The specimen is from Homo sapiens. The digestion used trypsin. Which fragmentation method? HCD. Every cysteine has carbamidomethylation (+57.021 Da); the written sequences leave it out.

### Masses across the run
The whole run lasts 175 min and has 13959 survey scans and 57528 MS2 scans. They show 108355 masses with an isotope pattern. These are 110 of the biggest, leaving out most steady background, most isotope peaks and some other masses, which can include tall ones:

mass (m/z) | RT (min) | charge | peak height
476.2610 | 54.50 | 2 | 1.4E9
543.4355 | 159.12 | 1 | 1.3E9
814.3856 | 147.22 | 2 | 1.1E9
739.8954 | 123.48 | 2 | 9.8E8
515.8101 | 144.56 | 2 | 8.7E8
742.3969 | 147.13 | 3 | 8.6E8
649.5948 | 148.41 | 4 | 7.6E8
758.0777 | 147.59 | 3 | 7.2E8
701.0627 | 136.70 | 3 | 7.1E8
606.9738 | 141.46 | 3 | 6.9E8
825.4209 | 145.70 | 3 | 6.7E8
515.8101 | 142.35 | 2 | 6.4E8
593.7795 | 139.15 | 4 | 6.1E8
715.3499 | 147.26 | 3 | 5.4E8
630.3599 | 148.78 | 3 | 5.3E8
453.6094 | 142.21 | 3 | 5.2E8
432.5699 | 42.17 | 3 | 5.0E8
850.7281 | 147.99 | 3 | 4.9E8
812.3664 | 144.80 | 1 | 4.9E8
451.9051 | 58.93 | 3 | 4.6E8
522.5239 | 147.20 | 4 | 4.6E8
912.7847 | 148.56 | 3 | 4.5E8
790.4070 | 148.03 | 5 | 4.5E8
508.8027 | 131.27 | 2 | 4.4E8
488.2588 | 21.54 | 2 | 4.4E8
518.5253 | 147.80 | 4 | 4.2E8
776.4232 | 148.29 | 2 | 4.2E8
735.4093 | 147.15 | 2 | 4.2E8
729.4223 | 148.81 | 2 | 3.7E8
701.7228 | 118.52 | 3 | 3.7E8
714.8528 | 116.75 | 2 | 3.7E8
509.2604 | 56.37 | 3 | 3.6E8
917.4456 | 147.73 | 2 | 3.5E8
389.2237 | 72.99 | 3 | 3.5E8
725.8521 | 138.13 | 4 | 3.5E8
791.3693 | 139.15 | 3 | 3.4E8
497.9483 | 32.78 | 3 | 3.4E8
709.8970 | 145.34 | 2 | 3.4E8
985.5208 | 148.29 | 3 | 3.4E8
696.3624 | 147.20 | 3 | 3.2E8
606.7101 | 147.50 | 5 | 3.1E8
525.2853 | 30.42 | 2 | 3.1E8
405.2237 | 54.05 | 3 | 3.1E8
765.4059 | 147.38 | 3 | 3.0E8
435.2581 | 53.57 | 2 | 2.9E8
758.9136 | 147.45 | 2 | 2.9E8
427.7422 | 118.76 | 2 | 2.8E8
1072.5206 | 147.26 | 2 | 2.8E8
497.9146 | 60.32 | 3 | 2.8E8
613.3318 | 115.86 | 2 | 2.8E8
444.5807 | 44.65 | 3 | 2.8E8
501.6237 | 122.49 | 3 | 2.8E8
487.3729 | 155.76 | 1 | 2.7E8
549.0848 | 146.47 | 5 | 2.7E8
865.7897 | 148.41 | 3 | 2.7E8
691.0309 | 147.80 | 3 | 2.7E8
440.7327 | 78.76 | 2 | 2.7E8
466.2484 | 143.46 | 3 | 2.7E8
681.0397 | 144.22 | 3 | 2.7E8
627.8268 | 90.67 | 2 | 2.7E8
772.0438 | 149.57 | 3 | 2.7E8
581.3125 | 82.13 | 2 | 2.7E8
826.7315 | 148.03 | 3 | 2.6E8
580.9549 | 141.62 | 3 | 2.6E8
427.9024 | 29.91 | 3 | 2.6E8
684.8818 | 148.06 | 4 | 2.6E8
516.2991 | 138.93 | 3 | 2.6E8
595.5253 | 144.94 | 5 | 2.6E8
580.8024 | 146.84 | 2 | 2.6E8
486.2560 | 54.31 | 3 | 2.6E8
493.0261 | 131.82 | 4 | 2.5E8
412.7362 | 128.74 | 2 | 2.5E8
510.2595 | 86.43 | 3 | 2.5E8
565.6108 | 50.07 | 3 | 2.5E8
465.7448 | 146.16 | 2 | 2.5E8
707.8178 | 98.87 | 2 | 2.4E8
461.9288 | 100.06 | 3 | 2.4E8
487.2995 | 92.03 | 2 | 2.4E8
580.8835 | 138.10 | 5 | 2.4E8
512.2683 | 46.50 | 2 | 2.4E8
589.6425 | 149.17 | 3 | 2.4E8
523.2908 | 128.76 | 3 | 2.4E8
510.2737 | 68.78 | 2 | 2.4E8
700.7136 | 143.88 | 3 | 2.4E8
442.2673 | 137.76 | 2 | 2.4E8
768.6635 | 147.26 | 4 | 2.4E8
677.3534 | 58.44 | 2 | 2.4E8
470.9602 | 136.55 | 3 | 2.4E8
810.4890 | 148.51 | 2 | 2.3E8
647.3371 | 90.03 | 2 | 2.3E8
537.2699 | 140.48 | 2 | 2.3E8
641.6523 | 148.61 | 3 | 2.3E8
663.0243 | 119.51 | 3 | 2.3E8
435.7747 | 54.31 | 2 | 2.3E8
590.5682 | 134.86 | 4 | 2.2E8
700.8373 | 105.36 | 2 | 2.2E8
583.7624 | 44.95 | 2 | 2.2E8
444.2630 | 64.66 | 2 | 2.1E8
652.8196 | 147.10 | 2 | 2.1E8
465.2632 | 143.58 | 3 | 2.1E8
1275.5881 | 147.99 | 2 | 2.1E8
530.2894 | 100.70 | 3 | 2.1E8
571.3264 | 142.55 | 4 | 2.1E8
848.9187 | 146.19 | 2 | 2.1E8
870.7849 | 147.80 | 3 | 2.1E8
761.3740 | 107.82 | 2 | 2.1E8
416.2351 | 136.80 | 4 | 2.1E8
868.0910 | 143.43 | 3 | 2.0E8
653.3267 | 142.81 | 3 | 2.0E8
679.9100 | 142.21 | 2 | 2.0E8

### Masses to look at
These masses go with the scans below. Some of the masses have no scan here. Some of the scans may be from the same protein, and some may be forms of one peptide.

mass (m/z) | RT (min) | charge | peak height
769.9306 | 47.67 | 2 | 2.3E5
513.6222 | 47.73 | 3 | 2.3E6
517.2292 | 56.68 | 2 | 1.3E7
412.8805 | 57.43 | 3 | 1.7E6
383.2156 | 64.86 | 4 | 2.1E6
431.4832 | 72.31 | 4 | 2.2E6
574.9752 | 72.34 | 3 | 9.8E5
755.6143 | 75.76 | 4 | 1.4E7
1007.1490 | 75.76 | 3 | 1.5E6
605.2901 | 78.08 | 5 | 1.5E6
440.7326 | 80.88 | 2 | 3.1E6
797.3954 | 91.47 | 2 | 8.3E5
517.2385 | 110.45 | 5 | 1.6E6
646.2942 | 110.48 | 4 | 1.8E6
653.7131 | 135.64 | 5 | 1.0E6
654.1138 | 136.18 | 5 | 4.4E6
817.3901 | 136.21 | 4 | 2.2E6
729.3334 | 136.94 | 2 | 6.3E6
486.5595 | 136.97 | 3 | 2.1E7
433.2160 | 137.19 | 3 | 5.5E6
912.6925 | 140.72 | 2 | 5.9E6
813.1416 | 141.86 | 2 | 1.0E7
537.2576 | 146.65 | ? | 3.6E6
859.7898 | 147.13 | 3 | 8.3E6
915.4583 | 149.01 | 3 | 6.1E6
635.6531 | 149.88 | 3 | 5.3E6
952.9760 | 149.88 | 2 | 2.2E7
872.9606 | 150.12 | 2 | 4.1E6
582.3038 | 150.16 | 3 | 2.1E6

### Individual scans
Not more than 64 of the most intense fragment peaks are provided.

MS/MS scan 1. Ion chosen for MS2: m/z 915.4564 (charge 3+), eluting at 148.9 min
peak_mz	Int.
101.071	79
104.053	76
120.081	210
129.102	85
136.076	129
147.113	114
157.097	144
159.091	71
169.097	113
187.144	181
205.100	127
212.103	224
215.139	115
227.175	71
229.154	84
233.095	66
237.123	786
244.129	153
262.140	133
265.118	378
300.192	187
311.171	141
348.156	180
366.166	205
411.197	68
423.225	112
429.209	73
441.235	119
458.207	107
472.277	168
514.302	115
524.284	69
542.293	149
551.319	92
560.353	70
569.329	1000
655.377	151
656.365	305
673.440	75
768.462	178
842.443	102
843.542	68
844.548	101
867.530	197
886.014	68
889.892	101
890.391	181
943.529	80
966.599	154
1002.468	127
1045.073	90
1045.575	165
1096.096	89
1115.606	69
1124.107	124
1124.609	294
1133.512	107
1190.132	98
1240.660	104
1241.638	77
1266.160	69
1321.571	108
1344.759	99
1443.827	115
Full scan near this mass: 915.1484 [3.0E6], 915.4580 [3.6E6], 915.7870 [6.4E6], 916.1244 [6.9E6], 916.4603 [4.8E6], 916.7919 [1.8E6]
Explained peaks: 147.113: y(1), 262.140: y(2), 472.277: y(4), 569.329: y(5), 656.365: y(6), 842.443: y(7), 1002.468: y(8), 1133.512: y(9), 1321.571: y(11), 889.892: y(15)^2+, 244.129: b(3), 429.209: b(6), 542.293: b(7), 655.377: b(8), 768.462: b(9), 867.530: b(10), 966.599: b(11), 129.102: y(1)-H2O, 551.319: y(5)-H2O, 411.197: b(6)-H2O, 524.284: b(7)-H2O, 514.302: a(7), 311.171: int(VPN), 423.225: int(PPLD), 458.207: int(PNVM(ox)), 104.053: imm. M, 159.091: imm. W, 890.391: y(15)^2+ isotope
What it could be:
  SGVAGGILLVVPNVM(ox)GMMCWSPPLDK: fairly high
Source protein: Glutaminase kidney isoform, mitochondrial (GLS, O94925)

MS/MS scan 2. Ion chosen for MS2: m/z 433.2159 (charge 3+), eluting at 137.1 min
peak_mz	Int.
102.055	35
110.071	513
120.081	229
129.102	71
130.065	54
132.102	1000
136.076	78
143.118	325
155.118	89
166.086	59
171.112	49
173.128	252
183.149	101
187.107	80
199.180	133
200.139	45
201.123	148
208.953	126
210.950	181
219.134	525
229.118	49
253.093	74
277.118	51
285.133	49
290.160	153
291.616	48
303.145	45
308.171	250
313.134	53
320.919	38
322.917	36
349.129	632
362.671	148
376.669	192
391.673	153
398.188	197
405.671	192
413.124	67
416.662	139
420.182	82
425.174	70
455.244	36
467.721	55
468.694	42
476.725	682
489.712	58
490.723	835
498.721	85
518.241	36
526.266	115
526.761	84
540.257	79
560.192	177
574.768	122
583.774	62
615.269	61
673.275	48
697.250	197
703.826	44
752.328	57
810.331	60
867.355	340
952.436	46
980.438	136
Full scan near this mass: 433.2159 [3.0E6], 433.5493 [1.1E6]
Explained peaks: 132.102: y(1), 219.134: y(2), 171.112: b(2), 308.171: b(3), 455.244: b(4), 615.269: b(5), 752.328: b(6), 376.669: b(6)^2+, 867.355: b(7), 980.438: b(8), 490.723: b(8)^2+, 540.257: b(9)^2+, 583.774: b(10)^2+, 201.123: y(2)-H2O, 290.160: b(3)-H2O, 425.174: b(7)-H2O^2+, 574.768: b(10)-H2O^2+, 143.118: a(2), 187.107: int(VS), 229.118: int(DL), 253.093: int(HD), 285.133: int(HF), 413.124: int(CHD), 560.192: int(FCHD), 110.071: imm. H, 120.081: imm. F
What it could be:
  GIHFCHDLVSL: high
Source protein: Glutaminase kidney isoform, mitochondrial (GLS, O94925)

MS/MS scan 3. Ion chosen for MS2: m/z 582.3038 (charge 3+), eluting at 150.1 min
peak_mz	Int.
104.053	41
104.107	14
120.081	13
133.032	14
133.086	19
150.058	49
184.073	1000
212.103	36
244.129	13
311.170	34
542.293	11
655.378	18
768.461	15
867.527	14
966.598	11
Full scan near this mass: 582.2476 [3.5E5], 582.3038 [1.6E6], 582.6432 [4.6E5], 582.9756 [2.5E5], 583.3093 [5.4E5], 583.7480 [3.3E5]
Against scan 1, this peptide measures about 999.46 Da lighter. Shared peaks include scan 1's b(3), b(7), b(8), b(9), b(10) and b(11).
Explained peaks: 150.058: y(1), 244.129: b(3), 542.293: b(7), 655.378: b(8), 768.461: b(9), 867.527: b(10), 966.598: b(11), 104.053: imm. M
What it could be:
  SGVAGGILLVVPNVMGMM: fairly high
Source protein: Glutaminase kidney isoform, mitochondrial (GLS, O94925)

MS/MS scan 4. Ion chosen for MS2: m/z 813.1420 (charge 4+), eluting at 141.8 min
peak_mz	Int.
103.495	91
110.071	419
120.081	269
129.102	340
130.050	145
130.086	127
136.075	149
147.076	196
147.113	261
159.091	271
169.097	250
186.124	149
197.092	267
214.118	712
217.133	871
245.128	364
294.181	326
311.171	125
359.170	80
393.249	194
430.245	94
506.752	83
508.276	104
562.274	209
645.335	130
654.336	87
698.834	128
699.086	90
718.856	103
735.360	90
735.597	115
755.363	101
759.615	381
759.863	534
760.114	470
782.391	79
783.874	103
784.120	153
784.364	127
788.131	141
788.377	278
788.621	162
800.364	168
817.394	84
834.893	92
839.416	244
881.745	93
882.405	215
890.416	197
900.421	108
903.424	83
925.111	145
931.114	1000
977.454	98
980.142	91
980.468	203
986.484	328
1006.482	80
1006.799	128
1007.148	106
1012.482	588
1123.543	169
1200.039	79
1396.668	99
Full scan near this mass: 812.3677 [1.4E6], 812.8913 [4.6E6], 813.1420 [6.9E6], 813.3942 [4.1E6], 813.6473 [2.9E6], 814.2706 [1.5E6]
Explained peaks: 147.113: y(1), 294.181: y(2), 393.249: y(3), 508.276: y(4), 645.335: y(5), 782.391: y(6), 839.416: y(7), 986.484: y(8), 1123.543: y(9), 562.274: y(9)^2+, 654.336: y(11)^2+, 718.856: y(12)^2+, 890.416: y(15)^2+, 931.114: y(23)^3+, 1012.482: y(25)^3+, 759.615: y(25)^4+, 214.118: b(2), 311.171: b(3), 735.360: b(12)^2+, 129.102: y(1)-H2O, 130.086: y(1)-NH3, 197.092: b(2)-NH3, 186.124: a(2), 217.133: int(PF-CO), 245.128: int(PF), 359.170: int(NPF), 110.071: imm. H, 120.081: imm. F, 159.091: imm. W, 759.863: y(25)^4+ isotope, 760.114: y(25)^4+ 2nd isotope
What it could be:
  VNPFPKDRWNNTPMDEALHFGHHDVFK picked at isotope +1: high
Source protein: Glutaminase kidney isoform, mitochondrial (GLS, O94925)

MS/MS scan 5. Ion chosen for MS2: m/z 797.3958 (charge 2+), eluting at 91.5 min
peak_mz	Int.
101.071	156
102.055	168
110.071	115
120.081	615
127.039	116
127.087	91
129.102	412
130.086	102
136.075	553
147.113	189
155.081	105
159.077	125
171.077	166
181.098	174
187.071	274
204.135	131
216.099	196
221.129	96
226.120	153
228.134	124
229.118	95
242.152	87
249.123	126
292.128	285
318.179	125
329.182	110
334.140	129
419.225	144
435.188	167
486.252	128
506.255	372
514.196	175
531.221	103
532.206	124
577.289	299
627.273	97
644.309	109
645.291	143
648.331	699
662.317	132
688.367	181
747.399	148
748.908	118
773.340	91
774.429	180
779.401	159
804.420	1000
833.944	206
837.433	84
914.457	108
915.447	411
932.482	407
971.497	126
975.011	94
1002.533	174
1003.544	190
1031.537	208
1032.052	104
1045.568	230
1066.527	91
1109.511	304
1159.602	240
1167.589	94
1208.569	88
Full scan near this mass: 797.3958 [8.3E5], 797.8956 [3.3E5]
Explained peaks: 147.113: y(1), 204.135: y(2), 318.179: y(3), 419.225: y(4), 506.255: y(5), 577.289: y(6), 648.331: y(7), 747.399: y(8), 804.420: y(9), 932.482: y(10), 1045.568: y(11), 1159.602: y(12), 187.071: b(2), 334.140: b(3), 435.188: b(4), 662.317: b(6), 129.102: y(1)-H2O, 130.086: y(1)-NH3, 914.457: y(10)-H2O, 915.447: y(10)-NH3, 531.221: b(5)-H2O, 532.206: b(5)-NH3, 644.309: b(6)-H2O, 645.291: b(6)-NH3, 773.340: b(7)-NH3, 159.077: a(2), 216.099: int(TN), 221.129: int(FT-CO), 228.134: int(NL), 242.152: int(LQ), 249.123: int(FT), 329.182: int(TNL), 101.071: imm. Q, 102.055: imm. E, 120.081: imm. F
What it could be:
  GEFTNLQGVAASTNGK: high
Source protein: Tripartite motif-containing protein 2 (TRIM2, Q9C040)

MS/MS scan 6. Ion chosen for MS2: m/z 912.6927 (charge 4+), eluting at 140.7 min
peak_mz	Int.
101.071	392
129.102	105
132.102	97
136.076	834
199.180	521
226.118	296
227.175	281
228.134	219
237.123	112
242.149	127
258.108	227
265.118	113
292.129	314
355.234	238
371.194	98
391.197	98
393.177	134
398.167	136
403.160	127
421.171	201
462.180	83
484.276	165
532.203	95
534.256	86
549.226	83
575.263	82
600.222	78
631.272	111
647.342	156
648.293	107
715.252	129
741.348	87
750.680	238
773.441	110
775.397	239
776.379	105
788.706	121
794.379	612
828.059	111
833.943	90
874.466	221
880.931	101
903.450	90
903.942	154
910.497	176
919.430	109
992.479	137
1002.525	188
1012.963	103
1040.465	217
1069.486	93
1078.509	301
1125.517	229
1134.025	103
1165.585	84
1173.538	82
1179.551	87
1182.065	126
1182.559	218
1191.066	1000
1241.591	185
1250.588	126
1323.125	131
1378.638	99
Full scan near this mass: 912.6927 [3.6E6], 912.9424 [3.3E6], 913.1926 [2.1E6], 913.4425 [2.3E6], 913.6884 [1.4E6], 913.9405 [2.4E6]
Explained peaks: 132.102: y(1), 773.441: y(7), 910.497: y(8), 833.943: y(15)^2+, 227.175: b(2), 355.234: b(3), 484.276: b(4), 647.342: b(5), 775.397: b(6), 874.466: b(7), 1002.525: b(8), 1165.585: b(9), 1182.065: y(22)-NH3^2+, 199.180: a(2), 371.194: int(LQE), 391.197: int(YQV), 393.177: int(QYT), 398.167: int(PQGD), 403.160: int(QEY-H2O), 421.171: int(QEY), 534.256: int(LQEY), 549.226: int(QEYQ), 600.222: int(PQGDSD), 101.071: imm. Q, 136.076: imm. Y, 1182.559: y(22)-NH3^2+ isotope
What it could be:
  ILQEYQVQYTPQGDSDNGKENQTVHKN(deam)LDGLL picked at isotope +2: fairly high
Source protein: Glutaminase kidney isoform, mitochondrial (GLS, O94925)

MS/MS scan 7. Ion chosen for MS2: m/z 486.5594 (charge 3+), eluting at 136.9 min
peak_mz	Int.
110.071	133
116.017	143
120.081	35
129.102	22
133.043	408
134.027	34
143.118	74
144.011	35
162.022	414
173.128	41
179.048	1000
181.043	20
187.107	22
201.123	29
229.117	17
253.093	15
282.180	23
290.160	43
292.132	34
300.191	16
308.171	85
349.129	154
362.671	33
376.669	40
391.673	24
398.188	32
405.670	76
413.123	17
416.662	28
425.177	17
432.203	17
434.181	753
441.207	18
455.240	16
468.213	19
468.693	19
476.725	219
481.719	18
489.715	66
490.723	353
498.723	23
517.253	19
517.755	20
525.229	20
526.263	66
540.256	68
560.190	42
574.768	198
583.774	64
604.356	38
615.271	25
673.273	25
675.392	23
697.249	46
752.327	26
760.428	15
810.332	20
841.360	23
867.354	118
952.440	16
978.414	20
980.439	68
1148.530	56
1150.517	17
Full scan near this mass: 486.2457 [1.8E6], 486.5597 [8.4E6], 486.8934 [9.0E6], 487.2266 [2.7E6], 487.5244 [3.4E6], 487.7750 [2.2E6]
Relative to scan 2, the neutral mass is about 160.03 Da heavier. Shared peaks include that scan's b(5), b(6), b(6)^2+, b(7), b(8), b(8)^2+, b(9)^2+ and b(10)^2+. Shifted by that mass: scan 2's y(1) to 292.132 (y(2) here).
Explained peaks: 179.048: y(1), 292.132: y(2), 308.171: b(3), 455.240: b(4), 615.271: b(5), 752.327: b(6), 376.669: b(6)^2+, 867.354: b(7), 434.181: b(7)^2+, 980.439: b(8), 490.723: b(8)^2+, 540.256: b(9)^2+, 583.774: b(10)^2+, 290.160: b(3)-H2O, 425.177: b(7)-H2O^2+, 481.719: b(8)-H2O^2+, 1148.530: b(10)-H2O, 574.768: b(10)-H2O^2+, 143.118: a(2), 952.440: a(8), 173.128: int(SL-CO), 187.107: int(VS), 201.123: int(SL), 229.117: int(DL), 253.093: int(HD), 282.180: int(LVS-H2O), 300.191: int(LVS), 413.123: int(CHD), 560.190: int(FCHD), 110.071: imm. H, 120.081: imm. F, 133.043: imm. C(cam)
What it could be:
  GIHFCHDLVSLC: high
Source protein: Glutaminase kidney isoform, mitochondrial (GLS, O94925)

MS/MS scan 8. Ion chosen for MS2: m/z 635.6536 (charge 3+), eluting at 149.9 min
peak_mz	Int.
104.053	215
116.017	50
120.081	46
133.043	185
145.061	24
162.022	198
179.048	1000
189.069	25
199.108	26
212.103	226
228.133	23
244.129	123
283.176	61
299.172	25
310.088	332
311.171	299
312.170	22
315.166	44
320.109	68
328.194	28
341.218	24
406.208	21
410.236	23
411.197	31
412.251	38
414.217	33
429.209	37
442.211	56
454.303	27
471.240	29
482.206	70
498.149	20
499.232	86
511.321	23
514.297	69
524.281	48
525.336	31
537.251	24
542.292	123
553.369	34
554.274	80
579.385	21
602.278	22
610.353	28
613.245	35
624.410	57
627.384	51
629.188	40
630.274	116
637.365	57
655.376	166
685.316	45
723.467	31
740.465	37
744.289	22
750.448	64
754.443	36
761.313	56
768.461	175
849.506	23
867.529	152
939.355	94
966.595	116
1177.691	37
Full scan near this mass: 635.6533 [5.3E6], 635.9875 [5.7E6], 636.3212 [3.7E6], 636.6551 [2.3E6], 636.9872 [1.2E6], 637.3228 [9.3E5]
Against scan 3, this peptide measures about 160.05 Da heavier. Recurring here: that scan's b(3), b(7), b(8), b(9), b(10) and b(11).
Explained peaks: 179.048: y(1), 310.088: y(2), 498.149: y(4), 629.188: y(5), 939.355: y(8), 145.061: b(2), 244.129: b(3), 315.166: b(4), 429.209: b(6), 542.292: b(7), 655.376: b(8), 768.461: b(9), 867.529: b(10), 966.595: b(11), 1177.691: b(13), 411.197: b(6)-H2O, 524.281: b(7)-H2O, 637.365: b(8)-H2O, 750.448: b(9)-H2O, 514.297: a(7), 627.384: a(8), 740.465: a(9), 189.069: int(MG), 212.103: int(PN), 228.133: int(GVA), 299.172: int(AGGI), 311.171: int(VPN), 320.109: int(MGM), 341.218: int(GGIL), 410.236: int(VVPN), 442.211: int(PNVM), 499.232: int(PNVMG), 630.274: int(PNVMGM), 104.053: imm. M, 133.043: imm. C(cam)
What it could be:
  SGVAGGILLVVPNVMGMMC: high
Source protein: Glutaminase kidney isoform, mitochondrial (GLS, O94925)

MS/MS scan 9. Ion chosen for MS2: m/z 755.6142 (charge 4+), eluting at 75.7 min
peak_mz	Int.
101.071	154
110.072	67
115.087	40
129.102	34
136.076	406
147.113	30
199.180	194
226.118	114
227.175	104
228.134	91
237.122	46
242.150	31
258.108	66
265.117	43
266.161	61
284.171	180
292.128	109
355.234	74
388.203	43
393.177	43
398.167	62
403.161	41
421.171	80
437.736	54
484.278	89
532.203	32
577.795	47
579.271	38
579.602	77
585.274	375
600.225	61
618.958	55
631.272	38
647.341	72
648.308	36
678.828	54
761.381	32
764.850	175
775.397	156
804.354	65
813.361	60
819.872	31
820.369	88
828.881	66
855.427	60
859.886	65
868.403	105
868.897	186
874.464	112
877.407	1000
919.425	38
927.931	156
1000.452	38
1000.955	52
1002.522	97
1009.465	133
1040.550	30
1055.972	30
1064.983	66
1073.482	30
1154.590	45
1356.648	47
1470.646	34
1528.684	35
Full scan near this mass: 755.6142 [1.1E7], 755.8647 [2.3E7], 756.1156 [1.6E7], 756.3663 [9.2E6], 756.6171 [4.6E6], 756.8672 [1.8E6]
Explained peaks: 147.113: y(1), 284.171: y(2), 855.427: y(7), 1040.550: y(9), 1154.590: y(10), 577.795: y(10)^2+, 1356.648: y(12), 678.828: y(12)^2+, 1528.684: y(14), 764.850: y(14)^2+, 828.881: y(15)^2+, 877.407: y(16)^2+, 585.274: y(16)^3+, 927.931: y(17)^2+, 618.958: y(17)^3+, 1009.465: y(18)^2+, 1073.482: y(19)^2+, 227.175: b(2), 355.234: b(3), 484.278: b(4), 647.341: b(5), 775.397: b(6), 874.464: b(7), 1002.522: b(8), 129.102: y(1)-H2O, 266.161: y(2)-H2O, 819.872: y(15)-H2O^2+, 820.369: y(15)-NH3^2+, 868.403: y(16)-H2O^2+, 868.897: y(16)-NH3^2+, 919.425: y(17)-NH3^2+, 1000.452: y(18)-H2O^2+, 1000.955: y(18)-NH3^2+, 1064.983: y(19)-NH3^2+, 199.180: a(2), 226.118: int(PQ), 228.134: int(QV), 237.122: int(YT-CO), 242.150: int(LQ), 258.108: int(QE), 265.117: int(YT), 292.128: int(YQ), 393.177: int(QYT), 398.167: int(PQGD), 403.161: int(QEY-H2O), 421.171: int(QEY), 600.225: int(PQGDSD), 101.071: imm. Q, 110.072: imm. H, 136.076: imm. Y
What it could be:
  ILQEYQVQYTPQGDSDNGKENQTVHK: high
Source protein: Glutaminase kidney isoform, mitochondrial (GLS, O94925)

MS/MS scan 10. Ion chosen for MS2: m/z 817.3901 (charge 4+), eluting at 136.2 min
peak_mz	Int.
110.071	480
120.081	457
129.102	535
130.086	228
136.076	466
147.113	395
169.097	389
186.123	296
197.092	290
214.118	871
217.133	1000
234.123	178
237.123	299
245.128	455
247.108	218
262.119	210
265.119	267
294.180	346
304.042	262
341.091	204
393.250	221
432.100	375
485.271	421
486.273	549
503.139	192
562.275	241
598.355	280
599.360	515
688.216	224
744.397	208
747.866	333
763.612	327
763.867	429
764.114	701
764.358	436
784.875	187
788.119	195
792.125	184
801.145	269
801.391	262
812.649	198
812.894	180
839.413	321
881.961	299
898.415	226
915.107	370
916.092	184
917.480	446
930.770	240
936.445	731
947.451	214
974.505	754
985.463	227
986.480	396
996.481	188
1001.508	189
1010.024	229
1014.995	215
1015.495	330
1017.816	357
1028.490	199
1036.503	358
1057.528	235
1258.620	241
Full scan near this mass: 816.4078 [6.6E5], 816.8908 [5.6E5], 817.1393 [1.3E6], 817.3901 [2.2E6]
Explained peaks: 147.113: y(1), 294.180: y(2), 393.250: y(3), 839.413: y(7), 986.480: y(8), 562.275: y(9)^2+, 898.415: y(15)^2+, 936.445: y(23)^3+, 985.463: y(24)^3+, 1017.816: y(25)^3+, 763.612: y(25)^4+, 792.125: y(26)^4+, 214.118: b(2), 129.102: y(1)-H2O, 130.086: y(1)-NH3, 197.092: b(2)-NH3, 186.123: a(2), 110.071: imm. H, 120.081: imm. F, 763.867: y(25)^4+ isotope, 764.114: y(25)^4+ 2nd isotope, 764.358: y(25)^4+ 3rd isotope
What it could be:
  VNPFPKDRWNNTPM(ox)DEALHFGHHDVFK picked at isotope +2: low
  VNPFPKDRWNNTP(ox)MDEALHFGHHDVFK picked at isotope +2: very low
  VNPFPKDRWNN(deam)TPM(ox)DEALHFGHHDVFK picked at isotope +1: very low
  VNPFPKDRWN(deam)NTPM(ox)DEALHFGHHDVFK picked at isotope +1: very low
Source protein: Glutaminase kidney isoform, mitochondrial (GLS, O94925)

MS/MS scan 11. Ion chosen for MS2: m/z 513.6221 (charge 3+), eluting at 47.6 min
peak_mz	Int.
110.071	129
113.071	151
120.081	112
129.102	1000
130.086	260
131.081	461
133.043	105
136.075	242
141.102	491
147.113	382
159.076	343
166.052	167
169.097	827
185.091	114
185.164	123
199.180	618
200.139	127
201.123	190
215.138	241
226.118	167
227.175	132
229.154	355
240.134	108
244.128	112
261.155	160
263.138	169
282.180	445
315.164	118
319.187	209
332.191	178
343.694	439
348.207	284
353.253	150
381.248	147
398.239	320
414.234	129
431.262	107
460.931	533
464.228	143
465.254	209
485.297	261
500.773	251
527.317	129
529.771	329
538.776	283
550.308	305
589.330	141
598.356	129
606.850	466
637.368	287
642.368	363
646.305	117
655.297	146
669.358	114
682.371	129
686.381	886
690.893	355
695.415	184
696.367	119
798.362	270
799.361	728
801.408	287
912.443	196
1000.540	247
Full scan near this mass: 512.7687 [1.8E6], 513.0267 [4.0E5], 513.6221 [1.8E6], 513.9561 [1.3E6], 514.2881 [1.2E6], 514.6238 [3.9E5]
Explained peaks: 147.113: y(1), 261.155: y(2), 131.081: y(2)^2+, 332.191: y(3), 431.262: y(4), 589.330: y(6), 686.381: y(7), 343.694: y(7)^2+, 801.408: y(8), 465.254: y(9)^2+, 1000.540: y(10), 500.773: y(10)^2+, 550.308: y(11)^2+, 606.850: y(12)^2+, 642.368: y(13)^2+, 690.893: y(14)^2+, 460.931: y(14)^3+, 159.076: b(2), 129.102: y(1)-H2O, 130.086: y(1)-NH3, 244.128: y(2)-NH3, 315.164: y(3)-NH3, 414.234: y(4)-NH3, 669.358: y(7)-NH3, 282.180: int(PAL), 381.248: int(PALV)
What it could be:
  ASPALVAKDPGTVANK: high
Source protein: Signal transducing adapter molecule 1 (STAM, Q92783)

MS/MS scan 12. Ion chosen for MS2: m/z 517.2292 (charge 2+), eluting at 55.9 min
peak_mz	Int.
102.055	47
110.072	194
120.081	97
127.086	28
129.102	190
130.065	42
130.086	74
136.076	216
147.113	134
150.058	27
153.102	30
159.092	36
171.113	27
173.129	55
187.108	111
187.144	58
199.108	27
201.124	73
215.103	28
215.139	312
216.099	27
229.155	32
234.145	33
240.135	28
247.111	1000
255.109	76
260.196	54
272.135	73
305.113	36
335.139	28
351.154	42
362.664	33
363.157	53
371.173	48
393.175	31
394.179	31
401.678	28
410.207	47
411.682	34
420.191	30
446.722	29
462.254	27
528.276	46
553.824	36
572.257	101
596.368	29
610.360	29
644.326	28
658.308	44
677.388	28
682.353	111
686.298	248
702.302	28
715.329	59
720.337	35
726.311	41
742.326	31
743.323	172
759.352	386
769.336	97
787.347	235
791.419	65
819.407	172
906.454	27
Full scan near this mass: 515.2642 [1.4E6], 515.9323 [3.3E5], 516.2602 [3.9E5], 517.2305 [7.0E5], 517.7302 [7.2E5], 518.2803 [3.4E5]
Explained peaks: 150.058: y(1), 247.111: y(2), 272.135: b(2), 572.257: b(4), 686.298: b(5), 787.347: b(6), 394.179: b(6)^2+, 255.109: b(2)-NH3, 335.139: b(5)-NH3^2+, 769.336: b(6)-H2O, 658.308: a(5), 759.352: a(6), 159.092: imm. W
What it could be:
  DRWNNTPM: high
Source protein: Glutaminase kidney isoform, mitochondrial (GLS, O94925)

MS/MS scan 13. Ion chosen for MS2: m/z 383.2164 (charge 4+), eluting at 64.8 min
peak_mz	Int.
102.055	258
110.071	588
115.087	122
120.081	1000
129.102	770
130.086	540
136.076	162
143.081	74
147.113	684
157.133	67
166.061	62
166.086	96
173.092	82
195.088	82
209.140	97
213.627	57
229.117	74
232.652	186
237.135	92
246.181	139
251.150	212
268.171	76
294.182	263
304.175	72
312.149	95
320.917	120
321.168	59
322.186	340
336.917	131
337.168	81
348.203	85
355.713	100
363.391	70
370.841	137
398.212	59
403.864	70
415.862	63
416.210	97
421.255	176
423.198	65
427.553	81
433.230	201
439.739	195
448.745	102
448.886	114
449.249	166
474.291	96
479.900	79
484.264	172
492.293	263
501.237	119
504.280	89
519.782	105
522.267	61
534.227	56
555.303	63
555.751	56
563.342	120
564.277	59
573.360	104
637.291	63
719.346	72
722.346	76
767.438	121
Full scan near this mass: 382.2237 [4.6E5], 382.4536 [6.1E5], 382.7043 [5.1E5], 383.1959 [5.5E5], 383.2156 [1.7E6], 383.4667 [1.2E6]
Explained peaks: 147.113: y(1), 246.181: y(2), 474.291: y(4), 573.360: y(5), 355.713: y(6)^2+, 767.438: y(7), 448.745: y(8)^2+, 484.264: y(9)^2+, 519.782: y(10)^2+, 555.303: y(11)^2+, 449.249: y(13)^3+, 322.186: b(3), 421.255: b(4), 492.293: b(5), 129.102: y(1)-H2O, 130.086: y(1)-NH3, 439.739: y(8)-H2O^2+, 304.175: b(3)-H2O, 157.133: a(2), 423.198: int(EGHV), 102.055: imm. E, 110.071: imm. H
What it could be:
  ALHVAAAEGHVEVVK: high
Source protein: Glutaminase kidney isoform, mitochondrial (GLS, O94925)

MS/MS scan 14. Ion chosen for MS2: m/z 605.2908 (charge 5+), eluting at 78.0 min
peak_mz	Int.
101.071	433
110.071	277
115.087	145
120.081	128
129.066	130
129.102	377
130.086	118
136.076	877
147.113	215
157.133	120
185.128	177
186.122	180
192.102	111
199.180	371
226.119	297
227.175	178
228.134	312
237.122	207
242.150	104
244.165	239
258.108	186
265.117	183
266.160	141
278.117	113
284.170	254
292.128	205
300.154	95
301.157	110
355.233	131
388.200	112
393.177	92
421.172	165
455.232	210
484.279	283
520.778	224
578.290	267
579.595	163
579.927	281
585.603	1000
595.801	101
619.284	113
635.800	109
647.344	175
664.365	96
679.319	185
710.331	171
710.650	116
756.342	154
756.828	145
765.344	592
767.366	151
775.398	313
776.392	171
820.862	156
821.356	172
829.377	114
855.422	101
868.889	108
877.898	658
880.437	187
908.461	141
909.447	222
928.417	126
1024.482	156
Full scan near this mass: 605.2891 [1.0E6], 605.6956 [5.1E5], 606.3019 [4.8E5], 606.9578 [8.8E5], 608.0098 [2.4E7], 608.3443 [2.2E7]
Explained peaks: 147.113: y(1), 284.170: y(2), 855.422: y(7), 520.778: y(9)^2+, 578.290: y(10)^2+, 635.800: y(11)^2+, 679.319: y(12)^2+, 765.344: y(14)^2+, 829.377: y(15)^2+, 877.898: y(16)^2+, 585.603: y(16)^3+, 928.417: y(17)^2+, 619.284: y(17)^3+, 227.175: b(2), 355.233: b(3), 484.279: b(4), 647.344: b(5), 775.398: b(6), 129.102: y(1)-H2O, 130.086: y(1)-NH3, 266.160: y(2)-H2O, 756.342: y(14)-H2O^2+, 756.828: y(14)-NH3^2+, 820.862: y(15)-NH3^2+, 868.889: y(16)-H2O^2+, 199.180: a(2), 186.122: int(GK), 226.119: int(PQ), 228.134: int(QV), 237.122: int(YT-CO), 242.150: int(LQ), 258.108: int(QE), 265.117: int(YT), 292.128: int(YQ), 393.177: int(QYT), 421.172: int(QEY), 101.071: imm. Q, 110.071: imm. H, 136.076: imm. Y
What it could be:
  ILQEYQVQYTPQGDSDN(deam)GKENQTVHK picked at isotope +2: fairly high
Source protein: Glutaminase kidney isoform, mitochondrial (GLS, O94925)

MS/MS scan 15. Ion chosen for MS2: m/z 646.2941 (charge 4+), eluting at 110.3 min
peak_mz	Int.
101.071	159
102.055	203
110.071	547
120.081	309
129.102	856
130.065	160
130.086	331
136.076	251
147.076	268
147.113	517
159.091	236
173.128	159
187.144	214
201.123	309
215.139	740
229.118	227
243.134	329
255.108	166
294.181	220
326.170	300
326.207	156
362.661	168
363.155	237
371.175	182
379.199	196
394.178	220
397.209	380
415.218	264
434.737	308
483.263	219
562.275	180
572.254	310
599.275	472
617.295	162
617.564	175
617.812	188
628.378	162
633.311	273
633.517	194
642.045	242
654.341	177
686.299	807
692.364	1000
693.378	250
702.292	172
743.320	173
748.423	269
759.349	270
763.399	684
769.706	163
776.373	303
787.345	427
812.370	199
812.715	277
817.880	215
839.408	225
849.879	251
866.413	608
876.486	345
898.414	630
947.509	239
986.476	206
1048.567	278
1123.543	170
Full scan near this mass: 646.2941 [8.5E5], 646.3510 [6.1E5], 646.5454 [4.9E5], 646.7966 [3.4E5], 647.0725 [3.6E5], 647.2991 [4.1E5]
Against scan 12, the neutral mass is about 1548.70 Da heavier. Shared peaks include scan 12's b(4), b(5), b(6) and b(6)^2+.
Explained peaks: 147.113: y(1), 294.181: y(2), 839.408: y(7), 986.476: y(8), 1123.543: y(9), 562.275: y(9)^2+, 654.341: y(11)^2+, 776.373: y(13)^2+, 849.879: y(14)^2+, 898.414: y(15)^2+, 599.275: y(15)^3+, 572.254: b(4), 686.299: b(5), 787.345: b(6), 394.178: b(6)^2+, 129.102: y(1)-H2O, 130.086: y(1)-NH3, 866.413: y(15)-CH4SO^2+, 255.108: b(2)-NH3, 759.349: a(6), 642.045: prec-NH3^4+, 102.055: imm. E, 110.071: imm. H, 120.081: imm. F, 159.091: imm. W
What it could be:
  DRWNNTPM(ox)DEALHFGHHDVFK: high
Source protein: Glutaminase kidney isoform, mitochondrial (GLS, O94925)

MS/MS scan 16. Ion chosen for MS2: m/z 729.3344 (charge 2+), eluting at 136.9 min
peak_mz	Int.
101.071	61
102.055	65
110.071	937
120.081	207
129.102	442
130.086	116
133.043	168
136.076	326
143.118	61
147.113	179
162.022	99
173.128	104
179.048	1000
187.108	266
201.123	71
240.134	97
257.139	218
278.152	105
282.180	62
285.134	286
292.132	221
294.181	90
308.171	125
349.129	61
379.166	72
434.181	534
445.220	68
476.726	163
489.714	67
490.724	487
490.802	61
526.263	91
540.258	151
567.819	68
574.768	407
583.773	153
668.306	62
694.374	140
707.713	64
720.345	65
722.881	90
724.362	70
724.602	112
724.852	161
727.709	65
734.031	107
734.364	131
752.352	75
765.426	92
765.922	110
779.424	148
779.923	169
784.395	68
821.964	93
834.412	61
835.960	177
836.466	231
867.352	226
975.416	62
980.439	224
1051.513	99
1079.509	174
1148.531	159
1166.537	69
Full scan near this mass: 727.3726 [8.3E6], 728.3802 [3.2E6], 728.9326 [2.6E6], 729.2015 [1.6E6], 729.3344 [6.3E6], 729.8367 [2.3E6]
Same neutral mass as scan 7, in a different charge state and at about the same time. The peaks in common include scan 7's b(7), b(7)^2+, b(8), b(8)^2+, b(9)^2+, b(10)^2+, y(1) and y(2).
Explained peaks: 179.048: y(1), 292.132: y(2), 379.166: y(3), 308.171: b(3), 867.352: b(7), 434.181: b(7)^2+, 980.439: b(8), 490.724: b(8)^2+, 1079.509: b(9), 540.258: b(9)^2+, 1166.537: b(10), 583.773: b(10)^2+, 1148.531: b(10)-H2O, 574.768: b(10)-H2O^2+, 143.118: a(2), 1051.513: a(9), 173.128: int(SL-CO), 187.108: int(VS), 201.123: int(SL), 257.139: int(HF-CO), 285.134: int(HF), 110.071: imm. H, 120.081: imm. F, 133.043: imm. C(cam)
What it could be:
  GIHFCHDLVSLC: high
Source protein: Glutaminase kidney isoform, mitochondrial (GLS, O94925)

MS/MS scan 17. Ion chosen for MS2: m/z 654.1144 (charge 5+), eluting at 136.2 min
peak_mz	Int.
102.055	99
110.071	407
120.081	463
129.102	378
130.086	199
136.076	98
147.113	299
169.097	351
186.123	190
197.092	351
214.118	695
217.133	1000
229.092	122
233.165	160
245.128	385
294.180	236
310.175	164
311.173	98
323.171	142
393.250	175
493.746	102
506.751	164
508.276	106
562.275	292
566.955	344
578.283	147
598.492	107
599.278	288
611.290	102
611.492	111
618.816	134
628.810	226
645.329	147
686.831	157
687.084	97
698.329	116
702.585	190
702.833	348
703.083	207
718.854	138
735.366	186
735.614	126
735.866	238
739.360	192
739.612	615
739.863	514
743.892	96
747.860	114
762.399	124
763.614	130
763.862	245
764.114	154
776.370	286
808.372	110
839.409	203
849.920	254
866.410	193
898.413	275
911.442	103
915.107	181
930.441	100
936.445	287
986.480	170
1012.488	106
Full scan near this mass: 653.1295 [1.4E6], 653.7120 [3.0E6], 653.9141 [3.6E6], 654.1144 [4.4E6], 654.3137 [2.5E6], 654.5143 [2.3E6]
Explained peaks: 147.113: y(1), 294.180: y(2), 393.250: y(3), 508.276: y(4), 645.329: y(5), 323.171: y(5)^2+, 839.409: y(7), 986.480: y(8), 493.746: y(8)^2+, 562.275: y(9)^2+, 618.816: y(10)^2+, 718.854: y(12)^2+, 776.370: y(13)^2+, 898.413: y(15)^2+, 599.278: y(15)^3+, 936.445: y(23)^3+, 214.118: b(2), 311.173: b(3), 735.366: b(12)^2+, 129.102: y(1)-H2O, 130.086: y(1)-NH3, 866.410: y(15)-CH4SO^2+, 197.092: b(2)-NH3, 186.123: a(2), 217.133: int(PF-CO), 229.092: int(NN), 245.128: int(PF), 102.055: imm. E, 110.071: imm. H, 120.081: imm. F, 735.866: b(12)^2+ isotope
What it could be:
  VNPFPKDRWNNTPM(ox)DEALHFGHHDVFK picked at isotope +2: medium
  VNPFPKDRWNNTP(ox)MDEALHFGHHDVFK picked at isotope +2: very low
The peaks do not settle the modification site.
Source protein: Glutaminase kidney isoform, mitochondrial (GLS, O94925)

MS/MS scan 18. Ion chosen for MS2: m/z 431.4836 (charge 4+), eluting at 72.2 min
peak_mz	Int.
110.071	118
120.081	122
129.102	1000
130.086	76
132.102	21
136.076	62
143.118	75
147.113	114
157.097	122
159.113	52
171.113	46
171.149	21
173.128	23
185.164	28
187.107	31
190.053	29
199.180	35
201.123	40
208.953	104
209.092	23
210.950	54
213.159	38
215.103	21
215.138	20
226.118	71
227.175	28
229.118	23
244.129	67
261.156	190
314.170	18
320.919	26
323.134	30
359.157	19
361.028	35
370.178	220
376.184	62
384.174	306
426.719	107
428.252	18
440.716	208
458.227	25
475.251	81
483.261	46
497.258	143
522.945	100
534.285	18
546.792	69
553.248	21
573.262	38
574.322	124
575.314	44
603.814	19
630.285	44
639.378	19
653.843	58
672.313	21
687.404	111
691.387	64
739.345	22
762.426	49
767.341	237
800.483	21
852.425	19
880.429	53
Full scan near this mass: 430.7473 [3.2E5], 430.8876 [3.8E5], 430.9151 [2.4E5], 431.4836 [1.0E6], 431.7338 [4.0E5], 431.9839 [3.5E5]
Explained peaks: 147.113: y(1), 261.156: y(2), 376.184: y(3), 475.251: y(4), 574.322: y(5), 687.404: y(6), 800.483: y(7), 522.945: y(14)^3+, 157.097: b(2), 244.129: b(3), 458.227: b(5), 130.086: y(1)-NH3, 359.157: y(3)-NH3, 546.792: y(10)-NH3^2+, 226.118: b(3)-H2O, 129.102: a(2), 159.113: int(VS-CO), 185.164: int(IV-CO), 187.107: int(VS), 199.180: int(II-CO), 213.159: int(IV), 215.103: int(VD), 227.175: int(II), 314.170: int(VVD), 110.071: imm. H
What it could be:
  GVSVDRN(deam)GHIIVVDNK: fairly high
  GVSVDR(cit)NGHIIVVDNK: very low
The peaks do not settle the modification site.
Source protein: Tripartite motif-containing protein 2 (TRIM2, Q9C040)

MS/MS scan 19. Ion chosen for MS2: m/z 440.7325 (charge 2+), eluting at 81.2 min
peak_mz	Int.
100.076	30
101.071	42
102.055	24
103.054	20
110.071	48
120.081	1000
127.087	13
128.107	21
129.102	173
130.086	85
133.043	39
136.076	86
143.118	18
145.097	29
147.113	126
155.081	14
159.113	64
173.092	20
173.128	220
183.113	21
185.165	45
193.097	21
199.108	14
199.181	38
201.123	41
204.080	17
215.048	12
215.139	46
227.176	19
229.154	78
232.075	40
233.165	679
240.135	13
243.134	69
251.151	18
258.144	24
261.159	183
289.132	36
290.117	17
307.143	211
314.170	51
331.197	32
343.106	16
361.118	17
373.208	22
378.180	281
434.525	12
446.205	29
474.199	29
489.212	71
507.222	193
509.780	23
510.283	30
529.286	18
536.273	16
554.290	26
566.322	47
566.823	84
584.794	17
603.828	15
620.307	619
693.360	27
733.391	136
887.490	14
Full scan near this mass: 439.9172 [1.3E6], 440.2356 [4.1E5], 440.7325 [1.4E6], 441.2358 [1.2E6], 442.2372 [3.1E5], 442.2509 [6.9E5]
Explained peaks: 147.113: y(1), 307.143: y(2), 378.180: y(3), 507.222: y(4), 620.307: y(5), 733.391: y(6), 261.159: b(2), 129.102: y(1)-H2O, 130.086: y(1)-NH3, 289.132: y(2)-H2O, 290.117: y(2)-NH3, 489.212: y(4)-H2O, 233.165: a(2), 199.181: int(LL-CO), 204.080: int(AC-CO), 215.139: int(LE-CO), 227.176: int(LL), 232.075: int(AC), 243.134: int(LE), 314.170: int(LEA), 343.106: int(EAC-H2O), 361.118: int(EAC), 474.199: int(LEAC), 102.055: imm. E, 120.081: imm. F, 133.043: imm. C(cam)
What it could be:
  FLLEACK: medium
  FLIEACK: very low
Mass alone cannot separate the I and L versions.
Source protein: Glutaminase kidney isoform, mitochondrial (GLS, O94925) (or a close relative)

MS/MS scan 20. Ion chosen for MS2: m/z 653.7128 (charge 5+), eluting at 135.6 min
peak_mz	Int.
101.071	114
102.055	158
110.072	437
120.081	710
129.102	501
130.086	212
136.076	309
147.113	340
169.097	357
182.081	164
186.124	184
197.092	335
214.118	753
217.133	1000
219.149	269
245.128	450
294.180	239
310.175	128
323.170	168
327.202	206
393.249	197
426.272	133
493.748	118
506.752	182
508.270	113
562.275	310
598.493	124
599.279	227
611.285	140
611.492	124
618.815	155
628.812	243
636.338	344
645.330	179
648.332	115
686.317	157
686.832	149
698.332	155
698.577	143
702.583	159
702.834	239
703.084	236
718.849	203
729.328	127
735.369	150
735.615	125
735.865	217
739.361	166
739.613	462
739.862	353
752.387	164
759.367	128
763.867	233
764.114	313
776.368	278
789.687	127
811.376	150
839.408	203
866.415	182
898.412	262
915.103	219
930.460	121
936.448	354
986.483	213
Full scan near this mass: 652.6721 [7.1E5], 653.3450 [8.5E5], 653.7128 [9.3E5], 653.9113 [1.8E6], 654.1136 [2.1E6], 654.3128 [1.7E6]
Relative to scan 15, the neutral mass is about 682.38 Da heavier. Shared peaks include that scan's y(1), y(2), y(7), y(8), y(9)^2+, y(13)^2+, y(15)^2+ and y(15)^3+. Shifted by that mass, divided by the ion's charge: scan 15's b(6)^2+ to 735.369 (b(12)^2+ here).
Explained peaks: 147.113: y(1), 294.180: y(2), 393.249: y(3), 508.270: y(4), 645.330: y(5), 323.170: y(5)^2+, 839.408: y(7), 986.483: y(8), 493.748: y(8)^2+, 562.275: y(9)^2+, 618.815: y(10)^2+, 718.849: y(12)^2+, 776.368: y(13)^2+, 898.412: y(15)^2+, 599.279: y(15)^3+, 936.448: y(23)^3+, 214.118: b(2), 735.369: b(12)^2+, 129.102: y(1)-H2O, 130.086: y(1)-NH3, 866.415: y(15)-CH4SO^2+, 197.092: b(2)-NH3, 186.124: a(2), 217.133: int(PF-CO), 245.128: int(PF), 102.055: imm. E, 110.072: imm. H, 120.081: imm. F, 735.865: b(12)^2+ isotope
What it could be:
  VNPFPKDRWNNTPM(ox)DEALHFGHHDVFK: high
Source protein: Glutaminase kidney isoform, mitochondrial (GLS, O94925)

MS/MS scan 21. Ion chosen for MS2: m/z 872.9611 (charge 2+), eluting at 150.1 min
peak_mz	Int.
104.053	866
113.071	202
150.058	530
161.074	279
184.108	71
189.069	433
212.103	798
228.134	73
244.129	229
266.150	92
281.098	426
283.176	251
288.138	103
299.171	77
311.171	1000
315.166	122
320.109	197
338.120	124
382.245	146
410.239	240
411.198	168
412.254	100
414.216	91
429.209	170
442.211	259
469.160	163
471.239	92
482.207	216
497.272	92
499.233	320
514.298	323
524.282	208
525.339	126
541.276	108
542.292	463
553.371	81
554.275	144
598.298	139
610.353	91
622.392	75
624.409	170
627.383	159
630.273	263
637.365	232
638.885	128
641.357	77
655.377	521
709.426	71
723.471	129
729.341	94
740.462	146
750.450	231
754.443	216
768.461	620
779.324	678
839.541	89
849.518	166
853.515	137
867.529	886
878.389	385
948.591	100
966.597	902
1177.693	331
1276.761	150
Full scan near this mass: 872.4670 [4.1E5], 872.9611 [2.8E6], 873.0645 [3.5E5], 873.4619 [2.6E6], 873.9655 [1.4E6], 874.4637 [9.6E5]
The same neutral mass as scan 3, in a different charge state and at about the same time. The peaks in common include that scan's b(3), b(7), b(8), b(9), b(10), b(11) and y(1).
Explained peaks: 150.058: y(1), 281.098: y(2), 338.120: y(3), 469.160: y(4), 779.324: y(7), 878.389: y(8), 244.129: b(3), 315.166: b(4), 429.209: b(6), 542.292: b(7), 655.377: b(8), 768.461: b(9), 867.529: b(10), 966.597: b(11), 1177.693: b(13), 1276.761: b(14), 320.109: y(3)-H2O, 411.198: b(6)-H2O, 524.282: b(7)-H2O, 637.365: b(8)-H2O, 750.450: b(9)-H2O, 849.518: b(10)-H2O, 948.591: b(11)-H2O, 514.298: a(7), 627.383: a(8), 740.462: a(9), 161.074: int(MG-CO), 184.108: int(PN-CO), 189.069: int(MG), 212.103: int(PN), 228.134: int(GVA), 288.138: int(VMG), 299.171: int(AGGI), 311.171: int(VPN), 410.239: int(VVPN), 442.211: int(PNVM), 499.233: int(PNVMG), 630.273: int(PNVMGM), 104.053: imm. M
What it could be:
  SGVAGGILLVVPNVMGMM: high
Source protein: Glutaminase kidney isoform, mitochondrial (GLS, O94925)

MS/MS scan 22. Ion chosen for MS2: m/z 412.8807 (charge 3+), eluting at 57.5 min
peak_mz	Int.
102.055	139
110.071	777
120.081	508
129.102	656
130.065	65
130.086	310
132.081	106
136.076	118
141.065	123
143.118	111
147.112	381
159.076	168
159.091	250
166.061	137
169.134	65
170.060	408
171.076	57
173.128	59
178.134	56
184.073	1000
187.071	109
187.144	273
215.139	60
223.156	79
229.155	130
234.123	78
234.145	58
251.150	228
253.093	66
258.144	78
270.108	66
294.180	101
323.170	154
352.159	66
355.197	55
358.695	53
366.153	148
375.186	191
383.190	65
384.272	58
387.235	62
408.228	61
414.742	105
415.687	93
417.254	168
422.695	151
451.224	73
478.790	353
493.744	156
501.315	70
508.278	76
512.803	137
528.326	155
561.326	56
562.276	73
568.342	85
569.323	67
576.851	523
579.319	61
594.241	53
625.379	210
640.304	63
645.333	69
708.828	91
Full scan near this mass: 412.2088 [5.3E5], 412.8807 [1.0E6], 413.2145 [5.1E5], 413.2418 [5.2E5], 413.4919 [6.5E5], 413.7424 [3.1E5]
Compared with scan 15, this peptide measures about 1345.53 Da lighter. Recurring here: scan 15's y(1), y(2) and y(9)^2+.
Explained peaks: 147.112: y(1), 294.180: y(2), 508.278: y(4), 645.333: y(5), 323.170: y(5)^2+, 493.744: y(8)^2+, 562.276: y(9)^2+, 375.186: y(9)^3+, 251.150: b(2), 422.695: b(7)^2+, 129.102: y(1)-H2O, 130.086: y(1)-NH3, 383.190: y(6)-NH3^2+, 223.156: a(2), 352.159: int(HDV), 110.071: imm. H, 120.081: imm. F
What it could be:
  LHFGHHDVFK: high
Source protein: Glutaminase kidney isoform, mitochondrial (GLS, O94925)

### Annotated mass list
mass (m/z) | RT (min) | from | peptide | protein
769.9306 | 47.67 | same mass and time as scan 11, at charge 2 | ASPALVAKDPGTVANK | STAM
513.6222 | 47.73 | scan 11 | ASPALVAKDPGTVANK | STAM
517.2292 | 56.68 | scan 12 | DRWNNTPM | GLS
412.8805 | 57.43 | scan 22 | LHFGHHDVFK | GLS
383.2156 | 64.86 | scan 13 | ALHVAAAEGHVEVVK | GLS
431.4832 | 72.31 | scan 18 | GVSVDRN(deam)GHIIVVDNK (site uncertain) | TRIM2
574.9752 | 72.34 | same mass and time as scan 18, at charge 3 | GVSVDRN(deam)GHIIVVDNK (site uncertain) | TRIM2
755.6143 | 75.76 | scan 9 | ILQEYQVQYTPQGDSDNGKENQTVHK | GLS
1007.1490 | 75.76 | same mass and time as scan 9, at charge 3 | ILQEYQVQYTPQGDSDNGKENQTVHK | GLS
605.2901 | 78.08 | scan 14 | ILQEYQVQYTPQGDSDN(deam)GKENQTVHK picked at isotope +2 | GLS
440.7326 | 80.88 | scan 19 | FLLEACK (I or L uncertain) | GLS (or a close relative)
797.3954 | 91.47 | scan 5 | GEFTNLQGVAASTNGK | TRIM2
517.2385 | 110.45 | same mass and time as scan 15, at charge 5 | DRWNNTPM(ox)DEALHFGHHDVFK | GLS
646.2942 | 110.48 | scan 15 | DRWNNTPM(ox)DEALHFGHHDVFK | GLS
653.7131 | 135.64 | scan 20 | VNPFPKDRWNNTPM(ox)DEALHFGHHDVFK | GLS
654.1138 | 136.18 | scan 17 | VNPFPKDRWNNTPM(ox)DEALHFGHHDVFK picked at isotope +2 (site uncertain) | GLS
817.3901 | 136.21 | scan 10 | VNPFPKDRWNNTPM(ox)DEALHFGHHDVFK picked at isotope +2 (modification uncertain) | GLS
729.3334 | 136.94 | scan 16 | GIHFCHDLVSLC | GLS
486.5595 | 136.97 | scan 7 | GIHFCHDLVSLC | GLS
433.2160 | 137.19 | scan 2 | GIHFCHDLVSL | GLS
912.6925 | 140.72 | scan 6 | ILQEYQVQYTPQGDSDNGKENQTVHKN(deam)LDGLL picked at isotope +2 | GLS
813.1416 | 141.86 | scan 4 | VNPFPKDRWNNTPMDEALHFGHHDVFK picked at isotope +1 | GLS
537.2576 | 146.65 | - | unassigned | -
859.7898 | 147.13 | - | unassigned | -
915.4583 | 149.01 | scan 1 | SGVAGGILLVVPNVM(ox)GMMCWSPPLDK | GLS
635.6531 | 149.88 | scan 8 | SGVAGGILLVVPNVMGMMC | GLS
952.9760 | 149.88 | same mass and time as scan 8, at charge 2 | SGVAGGILLVVPNVMGMMC | GLS
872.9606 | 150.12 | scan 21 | SGVAGGILLVVPNVMGMM | GLS
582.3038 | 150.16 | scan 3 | SGVAGGILLVVPNVMGMM | GLS

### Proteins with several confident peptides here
- Scans 1, 2, 3, 4, 6, 7, 8, 9, 10, 12, 13, 14, 15, 16, 17, 19, 20, 21 and 22: 13 peptides of Glutaminase kidney isoform, mitochondrial (GLS, O94925). These scans cover residues 482-507, 514-525 and 589-669 of its 669 residues. 1 of the peptides could also come from a close relative.
- Scans 5 and 18: 2 peptides of Tripartite motif-containing protein 2 (TRIM2, Q9C040). These scans cover residues 484-499 and 580-595 of its 744 residues.